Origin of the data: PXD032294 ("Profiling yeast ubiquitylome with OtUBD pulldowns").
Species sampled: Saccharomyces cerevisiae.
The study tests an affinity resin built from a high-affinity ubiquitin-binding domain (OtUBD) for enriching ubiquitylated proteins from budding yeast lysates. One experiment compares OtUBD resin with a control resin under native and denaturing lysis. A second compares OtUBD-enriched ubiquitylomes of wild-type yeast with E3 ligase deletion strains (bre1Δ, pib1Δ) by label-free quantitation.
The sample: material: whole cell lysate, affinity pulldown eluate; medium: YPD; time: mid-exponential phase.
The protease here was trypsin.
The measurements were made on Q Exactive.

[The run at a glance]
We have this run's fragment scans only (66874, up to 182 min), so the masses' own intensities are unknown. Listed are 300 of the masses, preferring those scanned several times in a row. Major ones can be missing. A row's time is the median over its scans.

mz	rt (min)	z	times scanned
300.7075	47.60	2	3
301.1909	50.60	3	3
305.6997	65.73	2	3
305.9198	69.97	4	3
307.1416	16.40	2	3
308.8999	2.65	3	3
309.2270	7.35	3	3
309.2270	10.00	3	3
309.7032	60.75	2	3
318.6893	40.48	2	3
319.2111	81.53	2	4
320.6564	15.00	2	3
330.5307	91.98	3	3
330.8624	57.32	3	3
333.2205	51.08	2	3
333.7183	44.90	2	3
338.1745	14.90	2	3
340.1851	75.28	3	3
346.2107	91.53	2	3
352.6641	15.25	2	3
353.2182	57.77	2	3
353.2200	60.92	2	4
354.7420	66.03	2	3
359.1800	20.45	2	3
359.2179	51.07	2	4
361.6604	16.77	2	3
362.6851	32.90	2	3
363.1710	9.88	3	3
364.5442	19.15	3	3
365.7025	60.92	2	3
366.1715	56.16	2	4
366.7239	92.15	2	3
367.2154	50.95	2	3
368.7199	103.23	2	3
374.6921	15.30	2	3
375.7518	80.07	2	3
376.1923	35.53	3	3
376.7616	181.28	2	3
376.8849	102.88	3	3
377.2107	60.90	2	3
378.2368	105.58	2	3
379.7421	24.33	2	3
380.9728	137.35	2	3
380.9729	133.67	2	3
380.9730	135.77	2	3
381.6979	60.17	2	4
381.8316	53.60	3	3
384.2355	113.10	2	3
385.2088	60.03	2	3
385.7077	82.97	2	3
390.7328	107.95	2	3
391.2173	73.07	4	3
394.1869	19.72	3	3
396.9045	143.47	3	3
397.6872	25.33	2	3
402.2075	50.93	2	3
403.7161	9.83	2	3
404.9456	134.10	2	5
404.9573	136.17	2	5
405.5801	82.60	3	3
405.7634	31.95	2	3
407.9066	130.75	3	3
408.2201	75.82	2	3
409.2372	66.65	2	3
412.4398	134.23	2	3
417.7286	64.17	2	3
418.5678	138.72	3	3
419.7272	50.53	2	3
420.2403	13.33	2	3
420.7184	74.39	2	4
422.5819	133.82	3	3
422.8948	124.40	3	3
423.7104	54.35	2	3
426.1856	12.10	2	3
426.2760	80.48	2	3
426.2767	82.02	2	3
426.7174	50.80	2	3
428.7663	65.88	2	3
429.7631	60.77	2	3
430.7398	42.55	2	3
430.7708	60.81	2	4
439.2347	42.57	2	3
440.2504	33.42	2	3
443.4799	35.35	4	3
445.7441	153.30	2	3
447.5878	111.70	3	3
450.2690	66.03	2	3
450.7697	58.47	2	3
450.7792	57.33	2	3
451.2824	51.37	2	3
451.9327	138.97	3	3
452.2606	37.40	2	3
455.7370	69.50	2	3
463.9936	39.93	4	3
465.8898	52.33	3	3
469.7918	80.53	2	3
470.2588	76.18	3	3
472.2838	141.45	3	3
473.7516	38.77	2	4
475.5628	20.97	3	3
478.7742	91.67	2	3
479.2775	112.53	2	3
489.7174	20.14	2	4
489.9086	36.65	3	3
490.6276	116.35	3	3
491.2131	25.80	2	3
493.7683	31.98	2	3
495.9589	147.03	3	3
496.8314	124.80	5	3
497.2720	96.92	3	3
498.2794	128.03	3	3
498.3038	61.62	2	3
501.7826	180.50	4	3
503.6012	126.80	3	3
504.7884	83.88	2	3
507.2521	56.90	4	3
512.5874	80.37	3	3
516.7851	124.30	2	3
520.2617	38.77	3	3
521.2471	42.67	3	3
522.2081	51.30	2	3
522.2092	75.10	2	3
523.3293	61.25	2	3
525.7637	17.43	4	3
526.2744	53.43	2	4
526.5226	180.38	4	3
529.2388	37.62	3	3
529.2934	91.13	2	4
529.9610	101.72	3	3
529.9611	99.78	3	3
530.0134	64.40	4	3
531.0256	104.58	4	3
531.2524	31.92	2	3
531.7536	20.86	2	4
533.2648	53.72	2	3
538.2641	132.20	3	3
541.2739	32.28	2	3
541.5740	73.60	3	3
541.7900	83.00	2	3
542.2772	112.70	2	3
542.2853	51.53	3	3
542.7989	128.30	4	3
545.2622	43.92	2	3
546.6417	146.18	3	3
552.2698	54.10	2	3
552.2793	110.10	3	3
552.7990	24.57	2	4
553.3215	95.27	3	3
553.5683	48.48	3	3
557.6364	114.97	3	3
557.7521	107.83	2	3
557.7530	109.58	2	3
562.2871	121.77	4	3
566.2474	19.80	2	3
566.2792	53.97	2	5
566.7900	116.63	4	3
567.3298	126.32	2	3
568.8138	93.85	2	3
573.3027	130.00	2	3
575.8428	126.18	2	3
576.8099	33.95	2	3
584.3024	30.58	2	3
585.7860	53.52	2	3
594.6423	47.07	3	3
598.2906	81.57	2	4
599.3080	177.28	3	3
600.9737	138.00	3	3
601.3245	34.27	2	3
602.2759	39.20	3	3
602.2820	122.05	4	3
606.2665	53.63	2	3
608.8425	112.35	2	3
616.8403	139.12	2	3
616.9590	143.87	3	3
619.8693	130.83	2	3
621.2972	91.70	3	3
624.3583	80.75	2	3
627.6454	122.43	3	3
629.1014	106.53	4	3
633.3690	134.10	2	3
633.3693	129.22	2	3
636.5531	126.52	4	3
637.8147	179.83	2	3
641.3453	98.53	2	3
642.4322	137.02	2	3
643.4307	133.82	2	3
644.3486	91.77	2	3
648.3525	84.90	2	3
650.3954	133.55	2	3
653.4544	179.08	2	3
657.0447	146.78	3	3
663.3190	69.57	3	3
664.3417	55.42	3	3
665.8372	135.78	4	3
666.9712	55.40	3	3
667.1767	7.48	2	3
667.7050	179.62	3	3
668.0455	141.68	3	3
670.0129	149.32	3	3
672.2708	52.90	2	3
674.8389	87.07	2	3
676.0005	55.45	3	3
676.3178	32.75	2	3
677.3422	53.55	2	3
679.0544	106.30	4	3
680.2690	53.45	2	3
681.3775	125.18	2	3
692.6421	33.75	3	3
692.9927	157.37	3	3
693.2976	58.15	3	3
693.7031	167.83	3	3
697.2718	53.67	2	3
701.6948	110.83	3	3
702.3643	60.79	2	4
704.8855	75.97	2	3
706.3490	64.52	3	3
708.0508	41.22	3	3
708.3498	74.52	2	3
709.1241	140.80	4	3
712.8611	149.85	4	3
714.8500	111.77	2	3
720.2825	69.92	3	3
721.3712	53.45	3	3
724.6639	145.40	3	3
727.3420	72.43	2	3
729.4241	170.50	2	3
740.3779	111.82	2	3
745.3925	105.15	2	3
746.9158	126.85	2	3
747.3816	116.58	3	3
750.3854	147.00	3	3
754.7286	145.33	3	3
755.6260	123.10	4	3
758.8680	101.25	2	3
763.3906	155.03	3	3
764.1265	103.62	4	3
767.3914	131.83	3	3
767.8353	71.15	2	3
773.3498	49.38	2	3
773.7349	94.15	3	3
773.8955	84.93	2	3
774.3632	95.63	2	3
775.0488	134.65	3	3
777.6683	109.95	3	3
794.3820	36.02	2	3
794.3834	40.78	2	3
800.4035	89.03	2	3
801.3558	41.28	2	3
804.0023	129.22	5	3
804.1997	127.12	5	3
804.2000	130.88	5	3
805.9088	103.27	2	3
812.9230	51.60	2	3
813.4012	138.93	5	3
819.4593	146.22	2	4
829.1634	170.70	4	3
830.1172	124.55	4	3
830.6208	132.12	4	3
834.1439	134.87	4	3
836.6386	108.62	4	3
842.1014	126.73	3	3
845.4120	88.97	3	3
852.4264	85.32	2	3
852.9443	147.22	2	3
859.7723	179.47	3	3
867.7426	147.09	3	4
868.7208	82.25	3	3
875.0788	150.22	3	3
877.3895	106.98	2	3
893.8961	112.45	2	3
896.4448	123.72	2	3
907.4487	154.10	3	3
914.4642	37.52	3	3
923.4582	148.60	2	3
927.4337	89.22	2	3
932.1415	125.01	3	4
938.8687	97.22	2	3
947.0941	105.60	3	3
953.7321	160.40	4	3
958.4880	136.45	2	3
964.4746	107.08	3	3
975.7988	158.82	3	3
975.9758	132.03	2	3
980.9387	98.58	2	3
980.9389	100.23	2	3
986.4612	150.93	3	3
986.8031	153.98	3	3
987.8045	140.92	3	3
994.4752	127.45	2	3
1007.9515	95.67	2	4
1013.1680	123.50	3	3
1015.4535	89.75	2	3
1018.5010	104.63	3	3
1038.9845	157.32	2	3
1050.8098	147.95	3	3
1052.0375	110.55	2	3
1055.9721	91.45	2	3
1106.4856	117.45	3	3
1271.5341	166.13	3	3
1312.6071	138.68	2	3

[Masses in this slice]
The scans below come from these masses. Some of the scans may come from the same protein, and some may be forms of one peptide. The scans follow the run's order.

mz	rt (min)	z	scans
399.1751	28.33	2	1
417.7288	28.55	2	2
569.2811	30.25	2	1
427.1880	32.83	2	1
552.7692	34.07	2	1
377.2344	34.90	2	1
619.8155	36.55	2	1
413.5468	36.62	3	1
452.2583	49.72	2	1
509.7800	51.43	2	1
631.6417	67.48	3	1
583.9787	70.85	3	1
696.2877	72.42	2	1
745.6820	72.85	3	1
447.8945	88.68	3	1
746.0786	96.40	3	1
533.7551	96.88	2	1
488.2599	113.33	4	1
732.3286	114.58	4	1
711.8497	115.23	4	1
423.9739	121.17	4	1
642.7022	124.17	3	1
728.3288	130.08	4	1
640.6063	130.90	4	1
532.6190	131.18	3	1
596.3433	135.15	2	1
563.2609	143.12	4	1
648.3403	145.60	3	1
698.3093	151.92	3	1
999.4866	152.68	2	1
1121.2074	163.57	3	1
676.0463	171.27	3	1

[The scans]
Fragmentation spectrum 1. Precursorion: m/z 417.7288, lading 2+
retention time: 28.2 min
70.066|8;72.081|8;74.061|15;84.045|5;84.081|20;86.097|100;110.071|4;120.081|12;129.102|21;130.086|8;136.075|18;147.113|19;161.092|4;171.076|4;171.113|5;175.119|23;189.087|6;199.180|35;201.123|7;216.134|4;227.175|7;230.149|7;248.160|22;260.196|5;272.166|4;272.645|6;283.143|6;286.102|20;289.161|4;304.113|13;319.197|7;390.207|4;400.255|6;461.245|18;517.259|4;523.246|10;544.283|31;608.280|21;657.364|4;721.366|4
Matched peaks: y1 175.119, y2 289.161, y3 390.207, y4 461.245, y5 608.280, y6 721.366, b2 227.175, y5-CH4SO 544.283, y6-CH4SO 657.364, a2 199.180, Imm-T 74.061, Imm-L/I 86.097
Proposed sequence: IIM[Oxidation]ATNR
How sure: secure, 99%

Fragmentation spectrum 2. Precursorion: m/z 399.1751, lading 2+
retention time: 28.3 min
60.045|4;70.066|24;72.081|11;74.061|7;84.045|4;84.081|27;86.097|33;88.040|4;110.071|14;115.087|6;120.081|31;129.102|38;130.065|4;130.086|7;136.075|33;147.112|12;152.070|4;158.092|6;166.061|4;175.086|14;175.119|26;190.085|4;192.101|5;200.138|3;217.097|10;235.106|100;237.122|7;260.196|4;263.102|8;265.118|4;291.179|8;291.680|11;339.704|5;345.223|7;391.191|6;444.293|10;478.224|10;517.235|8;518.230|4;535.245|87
Matched peaks: y1 175.119, y3 391.191, y4 478.224, y5 535.245, b2 263.102, y1-NH3 158.092, y5-H2O 517.235, a1 88.040, a2 235.106, Imm-S 60.045, Imm-E-H2O 84.045, Imm-F 120.081
Proposed sequence: DFGSSER
How sure: secure, 98%

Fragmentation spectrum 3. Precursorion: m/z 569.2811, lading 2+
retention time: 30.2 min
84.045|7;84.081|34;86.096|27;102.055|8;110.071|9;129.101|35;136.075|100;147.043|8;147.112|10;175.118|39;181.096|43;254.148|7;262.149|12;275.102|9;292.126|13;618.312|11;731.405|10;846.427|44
Matched peaks: y1 147.112, y5 618.312, y6 731.405, y7 846.427, b2 292.126, y1-H2O 129.101, b2-NH3 275.102, Imm-Q-NH3 84.045, Imm-K-NH3 84.081, Imm-L/I 86.096, Imm-Y 136.075
Proposed sequence: YQDLSQQQK
How sure: secure, 99%

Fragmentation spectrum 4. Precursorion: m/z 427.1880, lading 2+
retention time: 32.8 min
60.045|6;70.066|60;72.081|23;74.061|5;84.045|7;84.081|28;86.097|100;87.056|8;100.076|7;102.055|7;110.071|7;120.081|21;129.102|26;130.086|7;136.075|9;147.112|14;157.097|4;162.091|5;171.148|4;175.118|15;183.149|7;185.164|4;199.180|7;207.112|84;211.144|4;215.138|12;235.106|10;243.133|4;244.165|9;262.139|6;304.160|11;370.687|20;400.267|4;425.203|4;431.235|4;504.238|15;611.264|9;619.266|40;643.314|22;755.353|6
Matched peaks: y1 175.118, y2 304.160, y4 504.238, y5 619.266, b2 235.106, a1 60.045, a2 207.112, Imm-E-H2O 84.045, Imm-E 102.055, Imm-F 120.081
Proposed sequence: SFDAEER
How sure: secure, 98%

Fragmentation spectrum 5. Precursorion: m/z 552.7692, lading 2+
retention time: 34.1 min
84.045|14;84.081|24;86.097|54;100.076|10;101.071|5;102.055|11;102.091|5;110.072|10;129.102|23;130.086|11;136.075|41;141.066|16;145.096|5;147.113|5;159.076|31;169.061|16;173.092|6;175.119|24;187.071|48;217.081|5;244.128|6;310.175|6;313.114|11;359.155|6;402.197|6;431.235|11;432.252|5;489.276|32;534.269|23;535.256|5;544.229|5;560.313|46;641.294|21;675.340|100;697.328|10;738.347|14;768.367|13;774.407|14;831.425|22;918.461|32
Matched peaks: y1 175.119, y4 432.252, y5 489.276, y6 560.313, y7 675.340, y8 774.407, y9 831.425, y10 918.461, b2 187.071, b2-H2O 169.061, b4-H2O 313.114, a2 159.076, int(ES) 217.081, int(SGV) 244.128, int(SGVD) 359.155, Imm-E-H2O 84.045, Imm-E 102.055
Proposed sequence: GESGVDAGGVTR
How sure: secure, 99%

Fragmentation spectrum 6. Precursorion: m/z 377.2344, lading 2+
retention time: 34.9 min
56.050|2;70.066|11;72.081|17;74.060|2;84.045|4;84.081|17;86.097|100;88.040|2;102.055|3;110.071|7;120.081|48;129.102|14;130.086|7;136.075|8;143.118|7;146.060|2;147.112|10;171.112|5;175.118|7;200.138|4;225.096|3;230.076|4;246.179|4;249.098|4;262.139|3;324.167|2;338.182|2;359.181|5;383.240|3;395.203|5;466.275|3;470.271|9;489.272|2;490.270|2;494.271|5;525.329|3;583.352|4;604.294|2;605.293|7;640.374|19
Matched peaks: y1 147.112, y2 246.179, y3 383.240, y4 470.271, y5 583.352, y6 640.374, b2 171.112, y1-H2O 129.102, y1-NH3 130.086, b5-H2O 490.270, a2 143.118, int(SH) 225.096, int(SHV) 324.167, int(ISH) 338.182, int(GISH) 395.203, Imm-V 72.081, Imm-K-NH3 84.081, Imm-L/I 86.097, Imm-H 110.071
Proposed sequence: LGISHVK
How sure: secure, 99%

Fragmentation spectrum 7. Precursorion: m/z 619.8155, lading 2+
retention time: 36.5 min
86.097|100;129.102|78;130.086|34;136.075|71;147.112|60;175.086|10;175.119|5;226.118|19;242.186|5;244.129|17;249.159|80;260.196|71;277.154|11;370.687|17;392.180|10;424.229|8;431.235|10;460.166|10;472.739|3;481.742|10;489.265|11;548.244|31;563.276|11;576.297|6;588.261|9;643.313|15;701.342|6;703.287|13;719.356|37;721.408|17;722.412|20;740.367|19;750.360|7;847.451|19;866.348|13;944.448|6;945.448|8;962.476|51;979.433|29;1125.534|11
Matched peaks: y1 147.112, y2 260.196, y4 489.265, y6 719.356, y7 847.451, y7++ 424.229, y8 962.476, y8++ 481.742, y9 1125.534, y9++ 563.276, b2 277.154, b3 392.180, b6 750.360, b8 979.433, y1-H2O 129.102, y1-NH3 130.086, y2-H2O 242.186, y6-H2O 701.342, y8-NH3 945.448, y8-H2O++ 472.739, a2 249.159, int(DK) 244.129, int(TEND) 460.166, Imm-L/I 86.097, Imm-Y 136.075
Proposed sequence: LYDKTENDIK
How sure: secure, 99%

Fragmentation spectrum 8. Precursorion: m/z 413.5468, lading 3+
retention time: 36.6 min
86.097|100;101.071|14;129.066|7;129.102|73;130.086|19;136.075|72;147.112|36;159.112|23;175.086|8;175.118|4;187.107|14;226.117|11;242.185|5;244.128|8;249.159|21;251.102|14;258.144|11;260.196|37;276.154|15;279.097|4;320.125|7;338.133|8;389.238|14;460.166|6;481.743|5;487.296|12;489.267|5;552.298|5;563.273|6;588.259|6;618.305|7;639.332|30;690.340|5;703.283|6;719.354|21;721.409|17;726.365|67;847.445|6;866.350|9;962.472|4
The same neutral mass as scan 7, in a different charge state and at about the same time. Recurring here: that scan's y1, y2, y4, y6, y7, y8, y8++ and y9++.
Matched peaks: y1 147.112, y2 260.196, y4 489.267, y5 618.305, y6 719.354, y7 847.445, y8 962.472, y8++ 481.743, y9++ 563.273, y1-H2O 129.102, y1-NH3 130.086, y2-H2O 242.185, a2 249.159, int(DK) 244.128, int(YD-CO) 251.102, int(YD) 279.097, int(TEND) 460.166, Imm-L/I 86.097, Imm-Y 136.075
Proposed sequence: LYDKTENDIK
How sure: secure, 99%

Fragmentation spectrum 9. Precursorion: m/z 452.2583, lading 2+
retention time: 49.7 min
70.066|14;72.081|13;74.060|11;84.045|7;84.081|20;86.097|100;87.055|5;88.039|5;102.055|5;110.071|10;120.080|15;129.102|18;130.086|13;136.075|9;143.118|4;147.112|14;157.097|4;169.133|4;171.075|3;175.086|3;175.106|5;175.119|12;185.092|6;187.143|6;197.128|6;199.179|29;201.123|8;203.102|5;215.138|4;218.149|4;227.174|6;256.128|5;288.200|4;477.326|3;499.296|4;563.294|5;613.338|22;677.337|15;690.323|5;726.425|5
Matched peaks: y1 175.119, y2 288.200, y4 563.294, y5 677.337, b2 227.174, y4-CH4SO 499.296, y5-CH4SO 613.338, y6-CH4SO 726.425, a2 199.179, Imm-Q-NH3 84.045, Imm-L/I 86.097, Imm-N 87.055
Proposed sequence: LLNQM[Oxidation]IR
How sure: uncertain, 60%
Other possibilities: ILNQM[Oxidation]IR (outside chance, 35%)
The sequence fits with Ile and with Leu.

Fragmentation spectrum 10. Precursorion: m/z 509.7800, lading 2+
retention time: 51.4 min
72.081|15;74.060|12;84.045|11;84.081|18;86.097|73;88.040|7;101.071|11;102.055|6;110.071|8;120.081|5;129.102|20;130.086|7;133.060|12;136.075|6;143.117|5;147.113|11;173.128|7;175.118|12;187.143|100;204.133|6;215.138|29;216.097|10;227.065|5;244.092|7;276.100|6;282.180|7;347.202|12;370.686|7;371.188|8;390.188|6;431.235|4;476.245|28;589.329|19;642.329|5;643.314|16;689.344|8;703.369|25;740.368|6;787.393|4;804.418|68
Matched peaks: y1 175.118, y3 347.202, y4 476.245, y5 589.329, y6 703.369, y7 804.418, b2 215.138, y7-NH3 787.393, a1 74.060, a2 187.143, int(TN) 216.097, Imm-E-H2O 84.045, Imm-L/I 86.097, Imm-E 102.055
Proposed sequence: TLTNIETAR
How sure: secure, 99%

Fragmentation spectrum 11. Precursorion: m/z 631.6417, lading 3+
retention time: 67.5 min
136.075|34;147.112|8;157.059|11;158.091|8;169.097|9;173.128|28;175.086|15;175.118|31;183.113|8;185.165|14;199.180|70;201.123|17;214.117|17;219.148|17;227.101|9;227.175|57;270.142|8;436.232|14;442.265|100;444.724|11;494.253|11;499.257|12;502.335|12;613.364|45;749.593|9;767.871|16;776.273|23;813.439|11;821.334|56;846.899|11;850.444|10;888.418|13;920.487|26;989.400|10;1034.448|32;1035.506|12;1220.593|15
Matched peaks: y1 175.118, y3 436.232, y7 920.487, y8 1035.506, y10 1220.593, y13++ 767.871, y15++ 846.899, b2 201.123, y1-NH3 158.091, b2-H2O 183.113, b3-H2O 270.142, a2 173.128
Proposed sequence: LSSAENANADLENKFNR
How sure: probable, 90%

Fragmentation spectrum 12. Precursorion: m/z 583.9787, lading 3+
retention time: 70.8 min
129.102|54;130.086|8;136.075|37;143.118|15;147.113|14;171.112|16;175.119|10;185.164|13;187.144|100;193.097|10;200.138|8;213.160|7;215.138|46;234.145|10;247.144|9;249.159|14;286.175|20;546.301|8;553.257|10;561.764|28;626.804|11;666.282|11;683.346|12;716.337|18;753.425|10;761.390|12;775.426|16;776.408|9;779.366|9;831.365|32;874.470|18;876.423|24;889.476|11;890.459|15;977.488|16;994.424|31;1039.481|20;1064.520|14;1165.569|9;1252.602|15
Matched peaks: y1 147.113, y2 234.145, y7 775.426, y8 890.459, y9 977.488, y10 1064.520, y11 1165.569, y12 1252.602, y12++ 626.804, y13++ 683.346, b2 215.138, b3 286.175, y1-H2O 129.102, y1-NH3 130.086, a2 187.144, int(AV-CO) 143.118, int(AV) 171.112, int(VL-CO) 185.164, int(VL) 213.160
Proposed sequence: TLAVLSTSSN[Deamidated]GKENLSK
How sure: probable, 85%
Other possibilities: TLAVLSTSSNGKEN[Deamidated]LSK (outside chance, 5%)
The site of the modification is ambiguous.

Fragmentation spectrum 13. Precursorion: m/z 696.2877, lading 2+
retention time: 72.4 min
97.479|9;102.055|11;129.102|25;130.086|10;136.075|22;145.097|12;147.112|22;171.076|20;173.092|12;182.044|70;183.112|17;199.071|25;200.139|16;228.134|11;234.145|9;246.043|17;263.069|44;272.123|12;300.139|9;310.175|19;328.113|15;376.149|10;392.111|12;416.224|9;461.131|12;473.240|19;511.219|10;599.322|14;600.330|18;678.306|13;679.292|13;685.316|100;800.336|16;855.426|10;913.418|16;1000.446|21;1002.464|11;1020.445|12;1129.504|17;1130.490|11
Matched peaks: y1 147.112, y2 310.175, y3 473.240, y5 685.316, y6 800.336, y7 913.418, y8 1000.446, y9 1129.504, b2 263.069, b3 392.111, y1-H2O 129.102, y1-NH3 130.086, b2-CH4SO 199.071, b3-CH4SO 328.113, b4-H2O 461.131, int(PDY) 376.149, Imm-E 102.055, Imm-Y 136.075
Proposed sequence: DM[Oxidation]ESLDPDYYK
How sure: secure, 99%

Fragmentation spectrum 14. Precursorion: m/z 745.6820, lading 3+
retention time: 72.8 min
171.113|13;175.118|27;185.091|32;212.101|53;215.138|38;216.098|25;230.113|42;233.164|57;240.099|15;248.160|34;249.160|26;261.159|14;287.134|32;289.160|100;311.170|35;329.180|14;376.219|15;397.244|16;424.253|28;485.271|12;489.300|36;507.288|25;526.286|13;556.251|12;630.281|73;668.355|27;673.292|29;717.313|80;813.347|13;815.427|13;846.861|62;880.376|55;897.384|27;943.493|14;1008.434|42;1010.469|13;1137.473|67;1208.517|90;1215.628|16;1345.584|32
Matched peaks: y1 175.118, y2 289.160, y5 630.281, y6 717.313, y7 880.376, y8 1008.434, y9 1137.473, y10 1208.517, y11 1345.584, y11++ 673.292, y14++ 846.861, y15++ 897.384, b2 230.113, b3 329.180, b2-H2O 212.101, b3-H2O 311.170, b4-H2O 424.253, b5-NH3 526.286, int(PS) 185.091, int(LT) 215.138, int(PSYHA) 556.251
Proposed sequence: QTVLTPSYHAEQYSPEDNR
How sure: secure, 99%

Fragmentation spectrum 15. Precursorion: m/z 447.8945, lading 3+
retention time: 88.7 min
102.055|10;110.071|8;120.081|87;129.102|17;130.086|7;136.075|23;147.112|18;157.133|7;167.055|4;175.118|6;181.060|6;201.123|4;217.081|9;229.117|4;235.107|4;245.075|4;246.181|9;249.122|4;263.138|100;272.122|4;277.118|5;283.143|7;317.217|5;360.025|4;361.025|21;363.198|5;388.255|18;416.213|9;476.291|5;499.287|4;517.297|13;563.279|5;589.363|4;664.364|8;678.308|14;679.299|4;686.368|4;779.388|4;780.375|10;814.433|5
Matched peaks: y1 147.112, y2 246.181, y3 317.217, y4 388.255, y5 517.297, y6 664.364, y7 779.388, b4 416.213, b5 563.279, b6 678.308, y1-H2O 129.102, y1-NH3 130.086, y5-H2O 499.287, int(EF-CO) 249.122, int(EAA) 272.122, int(EF) 277.118, Imm-E 102.055, Imm-F 120.081
Proposed sequence: KTGEFDFEAAVK
How sure: secure, 99%

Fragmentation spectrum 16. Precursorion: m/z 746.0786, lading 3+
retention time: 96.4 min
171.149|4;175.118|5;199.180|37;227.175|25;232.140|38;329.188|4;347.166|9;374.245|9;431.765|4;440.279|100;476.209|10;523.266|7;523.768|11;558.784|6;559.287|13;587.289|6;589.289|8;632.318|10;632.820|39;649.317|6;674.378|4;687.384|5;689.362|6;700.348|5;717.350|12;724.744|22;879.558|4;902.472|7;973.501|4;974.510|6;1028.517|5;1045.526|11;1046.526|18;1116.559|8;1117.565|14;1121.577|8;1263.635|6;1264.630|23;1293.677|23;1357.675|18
Matched peaks: y1 175.118, y2 232.140, y8 879.558, y8++ 440.279, b2 227.175, b9 1028.517, b12 1357.675, y8-NH3++ 431.765, b12-CH4SO 1293.677, a2 199.180, precursor-CH4SO+++ 724.744
Proposed sequence: IIM[Oxidation]ATNRPDTLDPALLRPGR
How sure: probable, 90%

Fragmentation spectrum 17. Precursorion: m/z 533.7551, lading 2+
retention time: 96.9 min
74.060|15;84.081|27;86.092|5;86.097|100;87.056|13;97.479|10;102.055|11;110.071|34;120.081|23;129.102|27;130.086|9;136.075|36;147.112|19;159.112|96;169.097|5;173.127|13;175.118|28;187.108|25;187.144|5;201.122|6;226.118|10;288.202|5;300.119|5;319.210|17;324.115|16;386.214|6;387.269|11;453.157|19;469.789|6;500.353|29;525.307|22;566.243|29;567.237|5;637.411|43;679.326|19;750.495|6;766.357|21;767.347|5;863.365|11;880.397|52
Matched peaks: y1 175.118, y2 324.115, y3 453.157, y4 566.243, y5 679.326, y6 766.357, y7 880.397, b2 187.108, y7-NH3 863.365, b2-H2O 169.097, a2 159.112, int(SL-CO) 173.127, int(SL) 201.122, Imm-L/I 86.097, Imm-N 87.056, Imm-E 102.055
Proposed sequence: SVNSLIEC[Methylthio]R
How sure: secure, 99%

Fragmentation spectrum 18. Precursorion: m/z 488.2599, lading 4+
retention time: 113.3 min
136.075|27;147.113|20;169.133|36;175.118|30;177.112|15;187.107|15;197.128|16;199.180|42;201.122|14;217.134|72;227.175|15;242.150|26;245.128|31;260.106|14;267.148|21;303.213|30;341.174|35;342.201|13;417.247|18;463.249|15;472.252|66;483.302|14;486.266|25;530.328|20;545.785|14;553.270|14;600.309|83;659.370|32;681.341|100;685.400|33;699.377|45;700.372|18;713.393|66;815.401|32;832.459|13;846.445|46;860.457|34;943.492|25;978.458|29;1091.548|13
Matched peaks: y1 147.113, y4 483.302, y6 699.377, y7 846.445, y8 943.492, y8++ 472.252, y9++ 545.785, b4 486.266, b5 600.309, b6 713.393, b7 860.457, y8-H2O++ 463.249, a6 685.400, a7 832.459
Proposed sequence: TRVENLFFPFTDAHKK
How sure: secure, 99%

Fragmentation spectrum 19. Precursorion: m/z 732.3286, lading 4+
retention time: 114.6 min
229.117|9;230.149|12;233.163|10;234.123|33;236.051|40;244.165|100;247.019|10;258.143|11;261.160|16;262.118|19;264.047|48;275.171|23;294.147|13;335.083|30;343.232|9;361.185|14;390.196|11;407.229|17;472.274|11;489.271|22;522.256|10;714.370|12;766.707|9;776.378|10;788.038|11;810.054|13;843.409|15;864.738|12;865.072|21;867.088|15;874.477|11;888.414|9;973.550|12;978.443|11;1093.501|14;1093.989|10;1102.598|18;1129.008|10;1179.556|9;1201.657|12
Matched peaks: y2 294.147, y3 407.229, y4 522.256, y20+++ 788.038, y22+++ 864.738, y23+++ 888.414, b2 264.047, b3 335.083, y2-CH4SO 230.149, y3-CH4SO 343.232, y3-NH3 390.196, b2-NH3 247.019, a2 236.051, y22+++ iso1 865.072
Proposed sequence: NC[Methylthio]ATEAGFFAIRDDRDHINPDDLM[Oxidation]K
How sure: probable, 90%

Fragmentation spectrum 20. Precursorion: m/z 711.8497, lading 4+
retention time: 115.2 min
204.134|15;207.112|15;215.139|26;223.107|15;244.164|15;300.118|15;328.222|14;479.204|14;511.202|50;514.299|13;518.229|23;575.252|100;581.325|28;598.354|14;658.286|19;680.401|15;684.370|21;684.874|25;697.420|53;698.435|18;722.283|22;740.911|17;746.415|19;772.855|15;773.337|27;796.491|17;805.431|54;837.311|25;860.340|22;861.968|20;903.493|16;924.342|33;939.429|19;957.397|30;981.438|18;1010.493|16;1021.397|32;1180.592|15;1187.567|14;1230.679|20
Matched peaks: y4 518.229, y5 575.252, y6 722.283, y7 837.311, y8 924.342, y9 1021.397, y9++ 511.202, y17++ 981.438, b5 598.354, b6 697.420, b7 796.491, b11 1230.679, b12++ 684.370, b13++ 740.911, b14++ 805.431, b15++ 861.968, y6-CH4SO 658.286, y9-CH4SO 957.397, y9-CH4SO++ 479.204, b5-NH3 581.325, b6-NH3 680.401, b16-H2O++ 903.493, int(IT) 215.139, int(PSD) 300.118, b12++ iso1 684.874
Proposed sequence: KLELNVVSSPYHLEITPSDM[Oxidation]GNNDR
How sure: secure, 99%

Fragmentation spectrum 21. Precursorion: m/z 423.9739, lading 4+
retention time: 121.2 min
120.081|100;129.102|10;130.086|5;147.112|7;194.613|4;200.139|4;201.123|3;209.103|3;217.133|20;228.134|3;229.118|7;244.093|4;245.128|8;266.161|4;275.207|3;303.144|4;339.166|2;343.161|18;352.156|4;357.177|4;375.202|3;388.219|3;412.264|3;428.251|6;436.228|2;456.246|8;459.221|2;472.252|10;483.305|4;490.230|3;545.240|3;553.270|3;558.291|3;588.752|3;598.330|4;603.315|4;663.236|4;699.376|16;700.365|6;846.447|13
Against scan 18, the neutral mass is about 257.14 Da lighter. Shared peaks include scan 18's y1, y4, y6, y7 and y8++. Shifted by that mass: that scan's b4 to 229.118 (b2 here), b5 to 343.161 (b3 here), b6 to 456.246 (b4 here), b7 to 603.315 (b5 here).
Matched peaks: y1 147.112, y2 275.207, y3 412.264, y4 483.305, y5 598.330, y6 699.376, y7 846.447, y8++ 472.252, b2 229.118, b3 343.161, b4 456.246, b5 603.315, y1-H2O 129.102, y1-NH3 130.086, a2 201.123, a4 428.251, int(NL-CO) 200.139, int(AH) 209.103, int(FP-CO) 217.133, int(NL) 228.134, int(EN) 244.093, int(FP) 245.128, int(HK) 266.161, int(ENL-H2O) 339.166, int(ENL) 357.177, int(NLF) 375.202, Imm-F 120.081
Proposed sequence: VENLFFPFTDAHKK
How sure: secure, 99%

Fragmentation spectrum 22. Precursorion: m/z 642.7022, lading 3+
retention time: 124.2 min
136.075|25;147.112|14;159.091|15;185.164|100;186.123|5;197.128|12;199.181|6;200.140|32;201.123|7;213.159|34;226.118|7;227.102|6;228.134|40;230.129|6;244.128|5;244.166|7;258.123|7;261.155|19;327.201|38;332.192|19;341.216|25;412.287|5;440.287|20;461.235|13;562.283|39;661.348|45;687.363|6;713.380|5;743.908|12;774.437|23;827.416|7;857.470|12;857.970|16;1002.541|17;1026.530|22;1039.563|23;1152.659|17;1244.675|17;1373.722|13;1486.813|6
Matched peaks: y1 147.112, y2 261.155, y3 332.192, y4 461.235, y5 562.283, y6 661.348, y7 774.437, y9 1002.541, y12 1244.675, y13 1373.722, y13++ 687.363, y14 1486.813, y14++ 743.908, y16++ 857.470, b2 213.159, b3 327.201, b4 440.287, b10 1039.563, b11 1152.659, y2-NH3 244.128, a2 185.164, a4 412.287, int(GK) 186.123, int(IN-CO) 200.140, int(VT) 201.123, int(IN) 228.134, int(INL) 341.216, y16++ iso1 857.970
Proposed sequence: VINLIEGGKDIIVTEANK
How sure: secure, 99%

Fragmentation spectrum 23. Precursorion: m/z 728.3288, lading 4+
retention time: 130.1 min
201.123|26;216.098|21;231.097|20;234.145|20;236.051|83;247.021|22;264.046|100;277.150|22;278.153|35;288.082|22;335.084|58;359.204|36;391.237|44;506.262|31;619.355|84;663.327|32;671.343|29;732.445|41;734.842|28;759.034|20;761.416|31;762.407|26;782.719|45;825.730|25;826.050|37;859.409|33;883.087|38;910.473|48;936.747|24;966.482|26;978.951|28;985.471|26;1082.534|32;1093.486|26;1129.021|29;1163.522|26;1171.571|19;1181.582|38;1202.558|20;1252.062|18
Relative to scan 19, the neutral mass is about 16.00 Da lighter. Recurring here: that scan's b2 and b3. Moved by the same mass, divided by the ion's charge: that scan's y2 to 278.153, y3 to 391.237, y4 to 506.262, y20+++ to 782.719, y22+++ to 859.409.
Matched peaks: y2 278.153, y3 391.237, y4 506.262, y9 1082.534, y12++ 734.842, y19+++ 759.034, y20+++ 782.719, y21+++ 825.730, y22+++ 859.409, y23+++ 883.087, b2 264.046, b3 335.084, b2-NH3 247.021, a2 236.051, int(TE) 231.097
Proposed sequence: NC[Methylthio]ATEAGFFAIRDDRDHINPDDLMK
How sure: probable, 90%

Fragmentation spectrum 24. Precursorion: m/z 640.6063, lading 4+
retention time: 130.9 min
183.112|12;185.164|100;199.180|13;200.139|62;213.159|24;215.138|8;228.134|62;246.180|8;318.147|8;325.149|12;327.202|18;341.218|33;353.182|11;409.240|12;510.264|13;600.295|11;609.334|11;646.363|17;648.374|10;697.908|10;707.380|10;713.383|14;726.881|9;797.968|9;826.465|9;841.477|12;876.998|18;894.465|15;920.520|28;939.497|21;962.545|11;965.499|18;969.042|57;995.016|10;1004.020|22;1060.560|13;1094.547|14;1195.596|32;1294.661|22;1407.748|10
Compared with scan 22, the neutral mass is about 633.31 Da heavier. Shared peaks include scan 22's b2 and b3. Shifted by that mass: scan 22's y2 to 894.465 (y7 here), y3 to 965.499 (y8 here), y4 to 1094.547 (y9 here), y5 to 1195.596 (y10 here), y6 to 1294.661 (y11 here).
Matched peaks: y2 246.180, y3 409.240, y7 894.465, y8 965.499, y9 1094.547, y10 1195.596, y11 1294.661, y12 1407.748, y17++ 939.497, y18++ 1004.020, y19++ 1060.560, y19+++ 707.380, b2 213.159, b3 327.202, y18-H2O++ 995.016, a2 185.164, int(IN-CO) 200.139, int(IN) 228.134, int(INL) 341.218
Proposed sequence: VINLIEGGKDIIVTEANKQDYVK
How sure: secure, 99%

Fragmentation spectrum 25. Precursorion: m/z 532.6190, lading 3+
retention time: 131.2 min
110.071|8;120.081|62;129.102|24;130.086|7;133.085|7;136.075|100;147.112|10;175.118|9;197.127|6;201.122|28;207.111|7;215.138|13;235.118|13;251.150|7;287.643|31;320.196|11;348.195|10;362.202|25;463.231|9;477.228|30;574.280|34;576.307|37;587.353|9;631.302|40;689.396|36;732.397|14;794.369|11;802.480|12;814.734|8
Matched peaks: y1 147.112, y4 362.202, y5 477.228, y6 574.280, y6++ 287.643, y7 631.302, y8 794.369, b4 463.231, b5 576.307, b6 689.396, b7 802.480, y1-H2O 129.102, y1-NH3 130.086, y14-NH3++ 732.397, a2 201.122, int(PH) 235.118, int(HL) 251.150, Imm-H 110.071, Imm-Y 136.075
Proposed sequence: DLPHLLLYGPN[Deamidated]GTGK
How sure: secure, 98%

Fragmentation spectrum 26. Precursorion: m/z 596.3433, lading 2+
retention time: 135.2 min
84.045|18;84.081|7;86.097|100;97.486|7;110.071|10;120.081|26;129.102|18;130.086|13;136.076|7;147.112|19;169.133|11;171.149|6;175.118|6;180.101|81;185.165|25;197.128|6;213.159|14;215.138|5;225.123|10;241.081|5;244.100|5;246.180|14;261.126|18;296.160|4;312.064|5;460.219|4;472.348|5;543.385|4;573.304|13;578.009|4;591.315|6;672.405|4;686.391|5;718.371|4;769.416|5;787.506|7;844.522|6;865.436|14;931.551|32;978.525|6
Matched peaks: y1 147.112, y2 246.180, y4 472.348, y5 543.385, y7 787.506, y8 844.522, y9 931.551, b2 261.126, y1-H2O 129.102, y1-NH3 130.086, b2-CH4SO 197.128, b8-CH4SO 769.416, int(LV-CO) 185.165, int(LV) 213.159, Imm-K-NH3 84.081, Imm-L/I 86.097, Imm-F 120.081
Proposed sequence: LM[Oxidation]SGPFALLVK
How sure: secure, 99%

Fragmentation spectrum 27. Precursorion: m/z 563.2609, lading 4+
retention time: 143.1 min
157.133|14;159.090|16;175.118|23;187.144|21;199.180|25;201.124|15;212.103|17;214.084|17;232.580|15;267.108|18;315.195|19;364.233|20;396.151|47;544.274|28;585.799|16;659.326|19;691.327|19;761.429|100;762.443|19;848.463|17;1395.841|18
Matched peaks: y1 175.118, y6++ 315.195, y10++ 544.274, y12++ 691.327, b2 267.108, b3 396.151, y12-CH4SO++ 659.326
Proposed sequence: EHEPC[Methylthio]IIFM[Oxidation]DEVDAIGGRR isolated at M+1
How sure: probable, 90%

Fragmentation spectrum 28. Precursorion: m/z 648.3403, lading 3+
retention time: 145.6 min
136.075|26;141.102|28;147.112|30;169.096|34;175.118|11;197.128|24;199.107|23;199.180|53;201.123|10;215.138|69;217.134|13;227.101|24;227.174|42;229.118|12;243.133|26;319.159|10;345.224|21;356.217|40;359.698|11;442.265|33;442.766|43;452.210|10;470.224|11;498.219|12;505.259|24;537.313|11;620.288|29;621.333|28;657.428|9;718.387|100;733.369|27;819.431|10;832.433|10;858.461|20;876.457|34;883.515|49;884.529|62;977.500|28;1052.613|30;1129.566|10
Matched peaks: no ion series assigned
Proposed sequence: no peptide assigned

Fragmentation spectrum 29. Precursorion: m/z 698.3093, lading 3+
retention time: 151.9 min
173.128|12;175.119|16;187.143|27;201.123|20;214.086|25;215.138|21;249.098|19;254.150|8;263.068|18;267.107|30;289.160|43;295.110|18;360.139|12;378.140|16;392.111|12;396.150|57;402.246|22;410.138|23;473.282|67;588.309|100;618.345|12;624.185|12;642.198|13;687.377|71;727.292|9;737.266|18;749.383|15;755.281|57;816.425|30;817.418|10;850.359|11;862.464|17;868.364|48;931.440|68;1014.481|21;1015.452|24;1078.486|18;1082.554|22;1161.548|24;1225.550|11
Matched peaks: y1 175.119, y3 289.160, y4 402.246, y5 473.282, y6 588.309, y7 687.377, y8 816.425, y9 931.440, y10 1078.486, y11 1225.550, b2 267.107, b3 396.150, b5 642.198, b6 755.281, b6++ 378.140, b7 868.364, y10-CH4SO 1014.481, y11-CH4SO 1161.548, b2-H2O 249.098, b5-H2O 624.185, b6-H2O 737.266, b7-H2O 850.359, a6 727.292, int(M[Oxidation]D) 263.068, int(FM[Oxidation]) 295.110, int(PC[Methylthio]I) 360.139, int(M[Oxidation]DE) 392.111, int(FM[Oxidation]D) 410.138
Proposed sequence: EHEPC[Methylthio]IIFM[Oxidation]DEVDAIGGR
How sure: secure, 99%

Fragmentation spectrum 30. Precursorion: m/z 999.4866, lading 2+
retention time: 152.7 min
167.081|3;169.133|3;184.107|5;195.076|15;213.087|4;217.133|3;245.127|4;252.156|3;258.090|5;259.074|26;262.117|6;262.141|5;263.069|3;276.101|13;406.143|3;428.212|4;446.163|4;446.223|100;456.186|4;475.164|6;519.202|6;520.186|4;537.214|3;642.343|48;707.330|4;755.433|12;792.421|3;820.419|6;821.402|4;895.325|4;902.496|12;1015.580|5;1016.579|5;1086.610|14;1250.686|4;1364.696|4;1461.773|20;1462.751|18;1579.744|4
Matched peaks: y2 262.141, y4 446.223, y6 642.343, y7 755.433, y8 902.496, y9 1015.580, y10 1086.610, y12 1364.696, y13 1461.773, b2 276.101, b4 537.214, y4-H2O 428.212, b2-H2O 258.090, b2-NH3 259.074, b3-NH3 406.143, b4-H2O 519.202, b4-NH3 520.186, b7-NH3 895.325, int(PD) 213.087, int(FN) 262.117, y9 iso1 1016.579
Proposed sequence: QM[Oxidation]FNPDYALFLPVPSDK
How sure: secure, 99%

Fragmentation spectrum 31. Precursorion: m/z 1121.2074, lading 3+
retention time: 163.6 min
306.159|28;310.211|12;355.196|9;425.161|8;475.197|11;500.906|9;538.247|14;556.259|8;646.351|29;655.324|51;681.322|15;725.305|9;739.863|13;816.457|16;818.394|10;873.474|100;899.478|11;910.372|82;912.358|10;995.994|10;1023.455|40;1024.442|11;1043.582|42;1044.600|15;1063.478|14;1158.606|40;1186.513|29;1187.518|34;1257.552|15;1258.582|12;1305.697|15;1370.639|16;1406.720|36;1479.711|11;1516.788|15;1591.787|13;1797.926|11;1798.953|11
Matched peaks: y5 646.351, y7 816.457, y8 873.474, y10 1043.582, y11 1158.606, y12 1305.697, y13 1406.720, b5 556.259, b6 655.324, b7 818.394, b9 1063.478, b4-H2O 425.161, b5-H2O 538.247, int(PLV) 310.211
Proposed sequence: ETDPLVYNMTSFEQGEITFDGIGGLTEQIR isolated at M+1
How sure: probable, 90%

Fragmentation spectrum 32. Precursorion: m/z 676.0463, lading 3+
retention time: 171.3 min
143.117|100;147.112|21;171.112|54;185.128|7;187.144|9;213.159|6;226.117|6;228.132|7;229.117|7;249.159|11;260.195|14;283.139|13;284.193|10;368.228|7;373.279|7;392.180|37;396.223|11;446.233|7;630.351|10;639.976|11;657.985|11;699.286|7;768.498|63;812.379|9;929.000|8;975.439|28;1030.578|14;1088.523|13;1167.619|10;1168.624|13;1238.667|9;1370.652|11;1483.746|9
Matched peaks: y1 147.112, y2 260.195, y3 373.279, y3++ 187.144, y7 768.498, y9 1030.578, y10 1167.619, y11 1238.667, b2 171.112, b3 284.193, a2 143.117, int(LA) 185.128, int(VL) 213.159, int(NI) 228.132, int(DL) 229.117, int(PAN) 283.139, int(LYD) 392.180, int(IPAN) 396.223, y10 iso1 1168.624
Proposed sequence: AVLYDLLAHC[Methylthio]IPANIILK
How sure: secure, 99%

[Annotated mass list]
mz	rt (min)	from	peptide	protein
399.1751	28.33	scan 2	DFGSSER	TOM1
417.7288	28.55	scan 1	IIM[Oxidation]ATNR	RPT4 (or a close relative)
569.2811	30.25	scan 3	YQDLSQQQK	MLP2
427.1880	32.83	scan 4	SFDAEER	TOM1
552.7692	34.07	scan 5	GESGVDAGGVTR	TOM1
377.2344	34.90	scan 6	LGISHVK	SEC18
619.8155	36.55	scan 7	LYDKTENDIK	RPT4
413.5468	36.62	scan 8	LYDKTENDIK	RPT4
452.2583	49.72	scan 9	LLNQM[Oxidation]IR (I or L uncertain)	TOM1 (or a close relative)
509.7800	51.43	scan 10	TLTNIETAR	SEC18
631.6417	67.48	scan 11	LSSAENANADLENKFNR	MLP2
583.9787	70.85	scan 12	TLAVLSTSSN[Deamidated]GKENLSK (site uncertain)	TOM1
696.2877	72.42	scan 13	DM[Oxidation]ESLDPDYYK	TOM1
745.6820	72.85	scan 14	QTVLTPSYHAEQYSPEDNR	QNS1
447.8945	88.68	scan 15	KTGEFDFEAAVK	RPT4
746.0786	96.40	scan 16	IIM[Oxidation]ATNRPDTLDPALLRPGR	RPT4
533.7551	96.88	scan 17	SVNSLIEC[Methylthio]R	RFC5
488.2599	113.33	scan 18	TRVENLFFPFTDAHKK	TOM1
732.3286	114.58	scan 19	NC[Methylthio]ATEAGFFAIRDDRDHINPDDLM[Oxidation]K	RPT4
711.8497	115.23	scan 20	KLELNVVSSPYHLEITPSDM[Oxidation]GNNDR	RFC5
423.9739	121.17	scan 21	VENLFFPFTDAHKK	TOM1
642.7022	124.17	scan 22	VINLIEGGKDIIVTEANK	TOM1
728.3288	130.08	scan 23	NC[Methylthio]ATEAGFFAIRDDRDHINPDDLMK	RPT4
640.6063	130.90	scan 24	VINLIEGGKDIIVTEANKQDYVK	TOM1
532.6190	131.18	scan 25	DLPHLLLYGPN[Deamidated]GTGK	RFC5
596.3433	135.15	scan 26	LM[Oxidation]SGPFALLVK	TOM1
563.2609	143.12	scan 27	EHEPC[Methylthio]IIFM[Oxidation]DEVDAIGGRR isolated at M+1	RPT4
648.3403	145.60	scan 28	not assigned	-
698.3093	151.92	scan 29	EHEPC[Methylthio]IIFM[Oxidation]DEVDAIGGR	RPT4
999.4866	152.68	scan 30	QM[Oxidation]FNPDYALFLPVPSDK	TOM1
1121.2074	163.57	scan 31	ETDPLVYNMTSFEQGEITFDGIGGLTEQIR isolated at M+1	RPT4
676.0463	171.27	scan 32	AVLYDLLAHC[Methylthio]IPANIILK	RFC5

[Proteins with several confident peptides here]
- Scans 1, 7, 8, 15, 16, 19, 23, 27, 29 and 31: 8 peptides of 26S proteasome subunit RPT4 (RPT4, P53549). These scans cover residues 87-96, 162-191, 272-290, 323-342, 370-381 and 393-417 of its 437 residues. 1 of the peptides could also come from a close relative.
- Scans 2, 4, 5, 9, 12, 13, 18, 21, 22, 24, 26 and 30: 12 peptides of E3 ubiquitin-protein ligase TOM1 (TOM1, Q03280). These scans cover residues 2630-2646, 2846-2868, 2873-2883, 2947-2958, 2967-2983, 3040-3050, 3080-3102, 3181-3187 and 3222-3228 of its 3268 residues. 1 of the peptides could also come from a close relative.
- Scans 3 and 11: 2 peptides of Protein MLP2 (MLP2, P40457). These scans cover residues 1243-1251 and 1272-1288 of its 1679 residues.
- Scans 6 and 10: 2 peptides of Vesicular-fusion protein SEC18 (SEC18, P18759). These scans cover residues 269-275 and 733-741 of its 758 residues.
- Scans 17, 20, 25 and 32: 4 peptides of Replication factor C subunit 5 (RFC5, P38251). These scans cover residues 35-49, 82-106 and 275-301 of its 354 residues.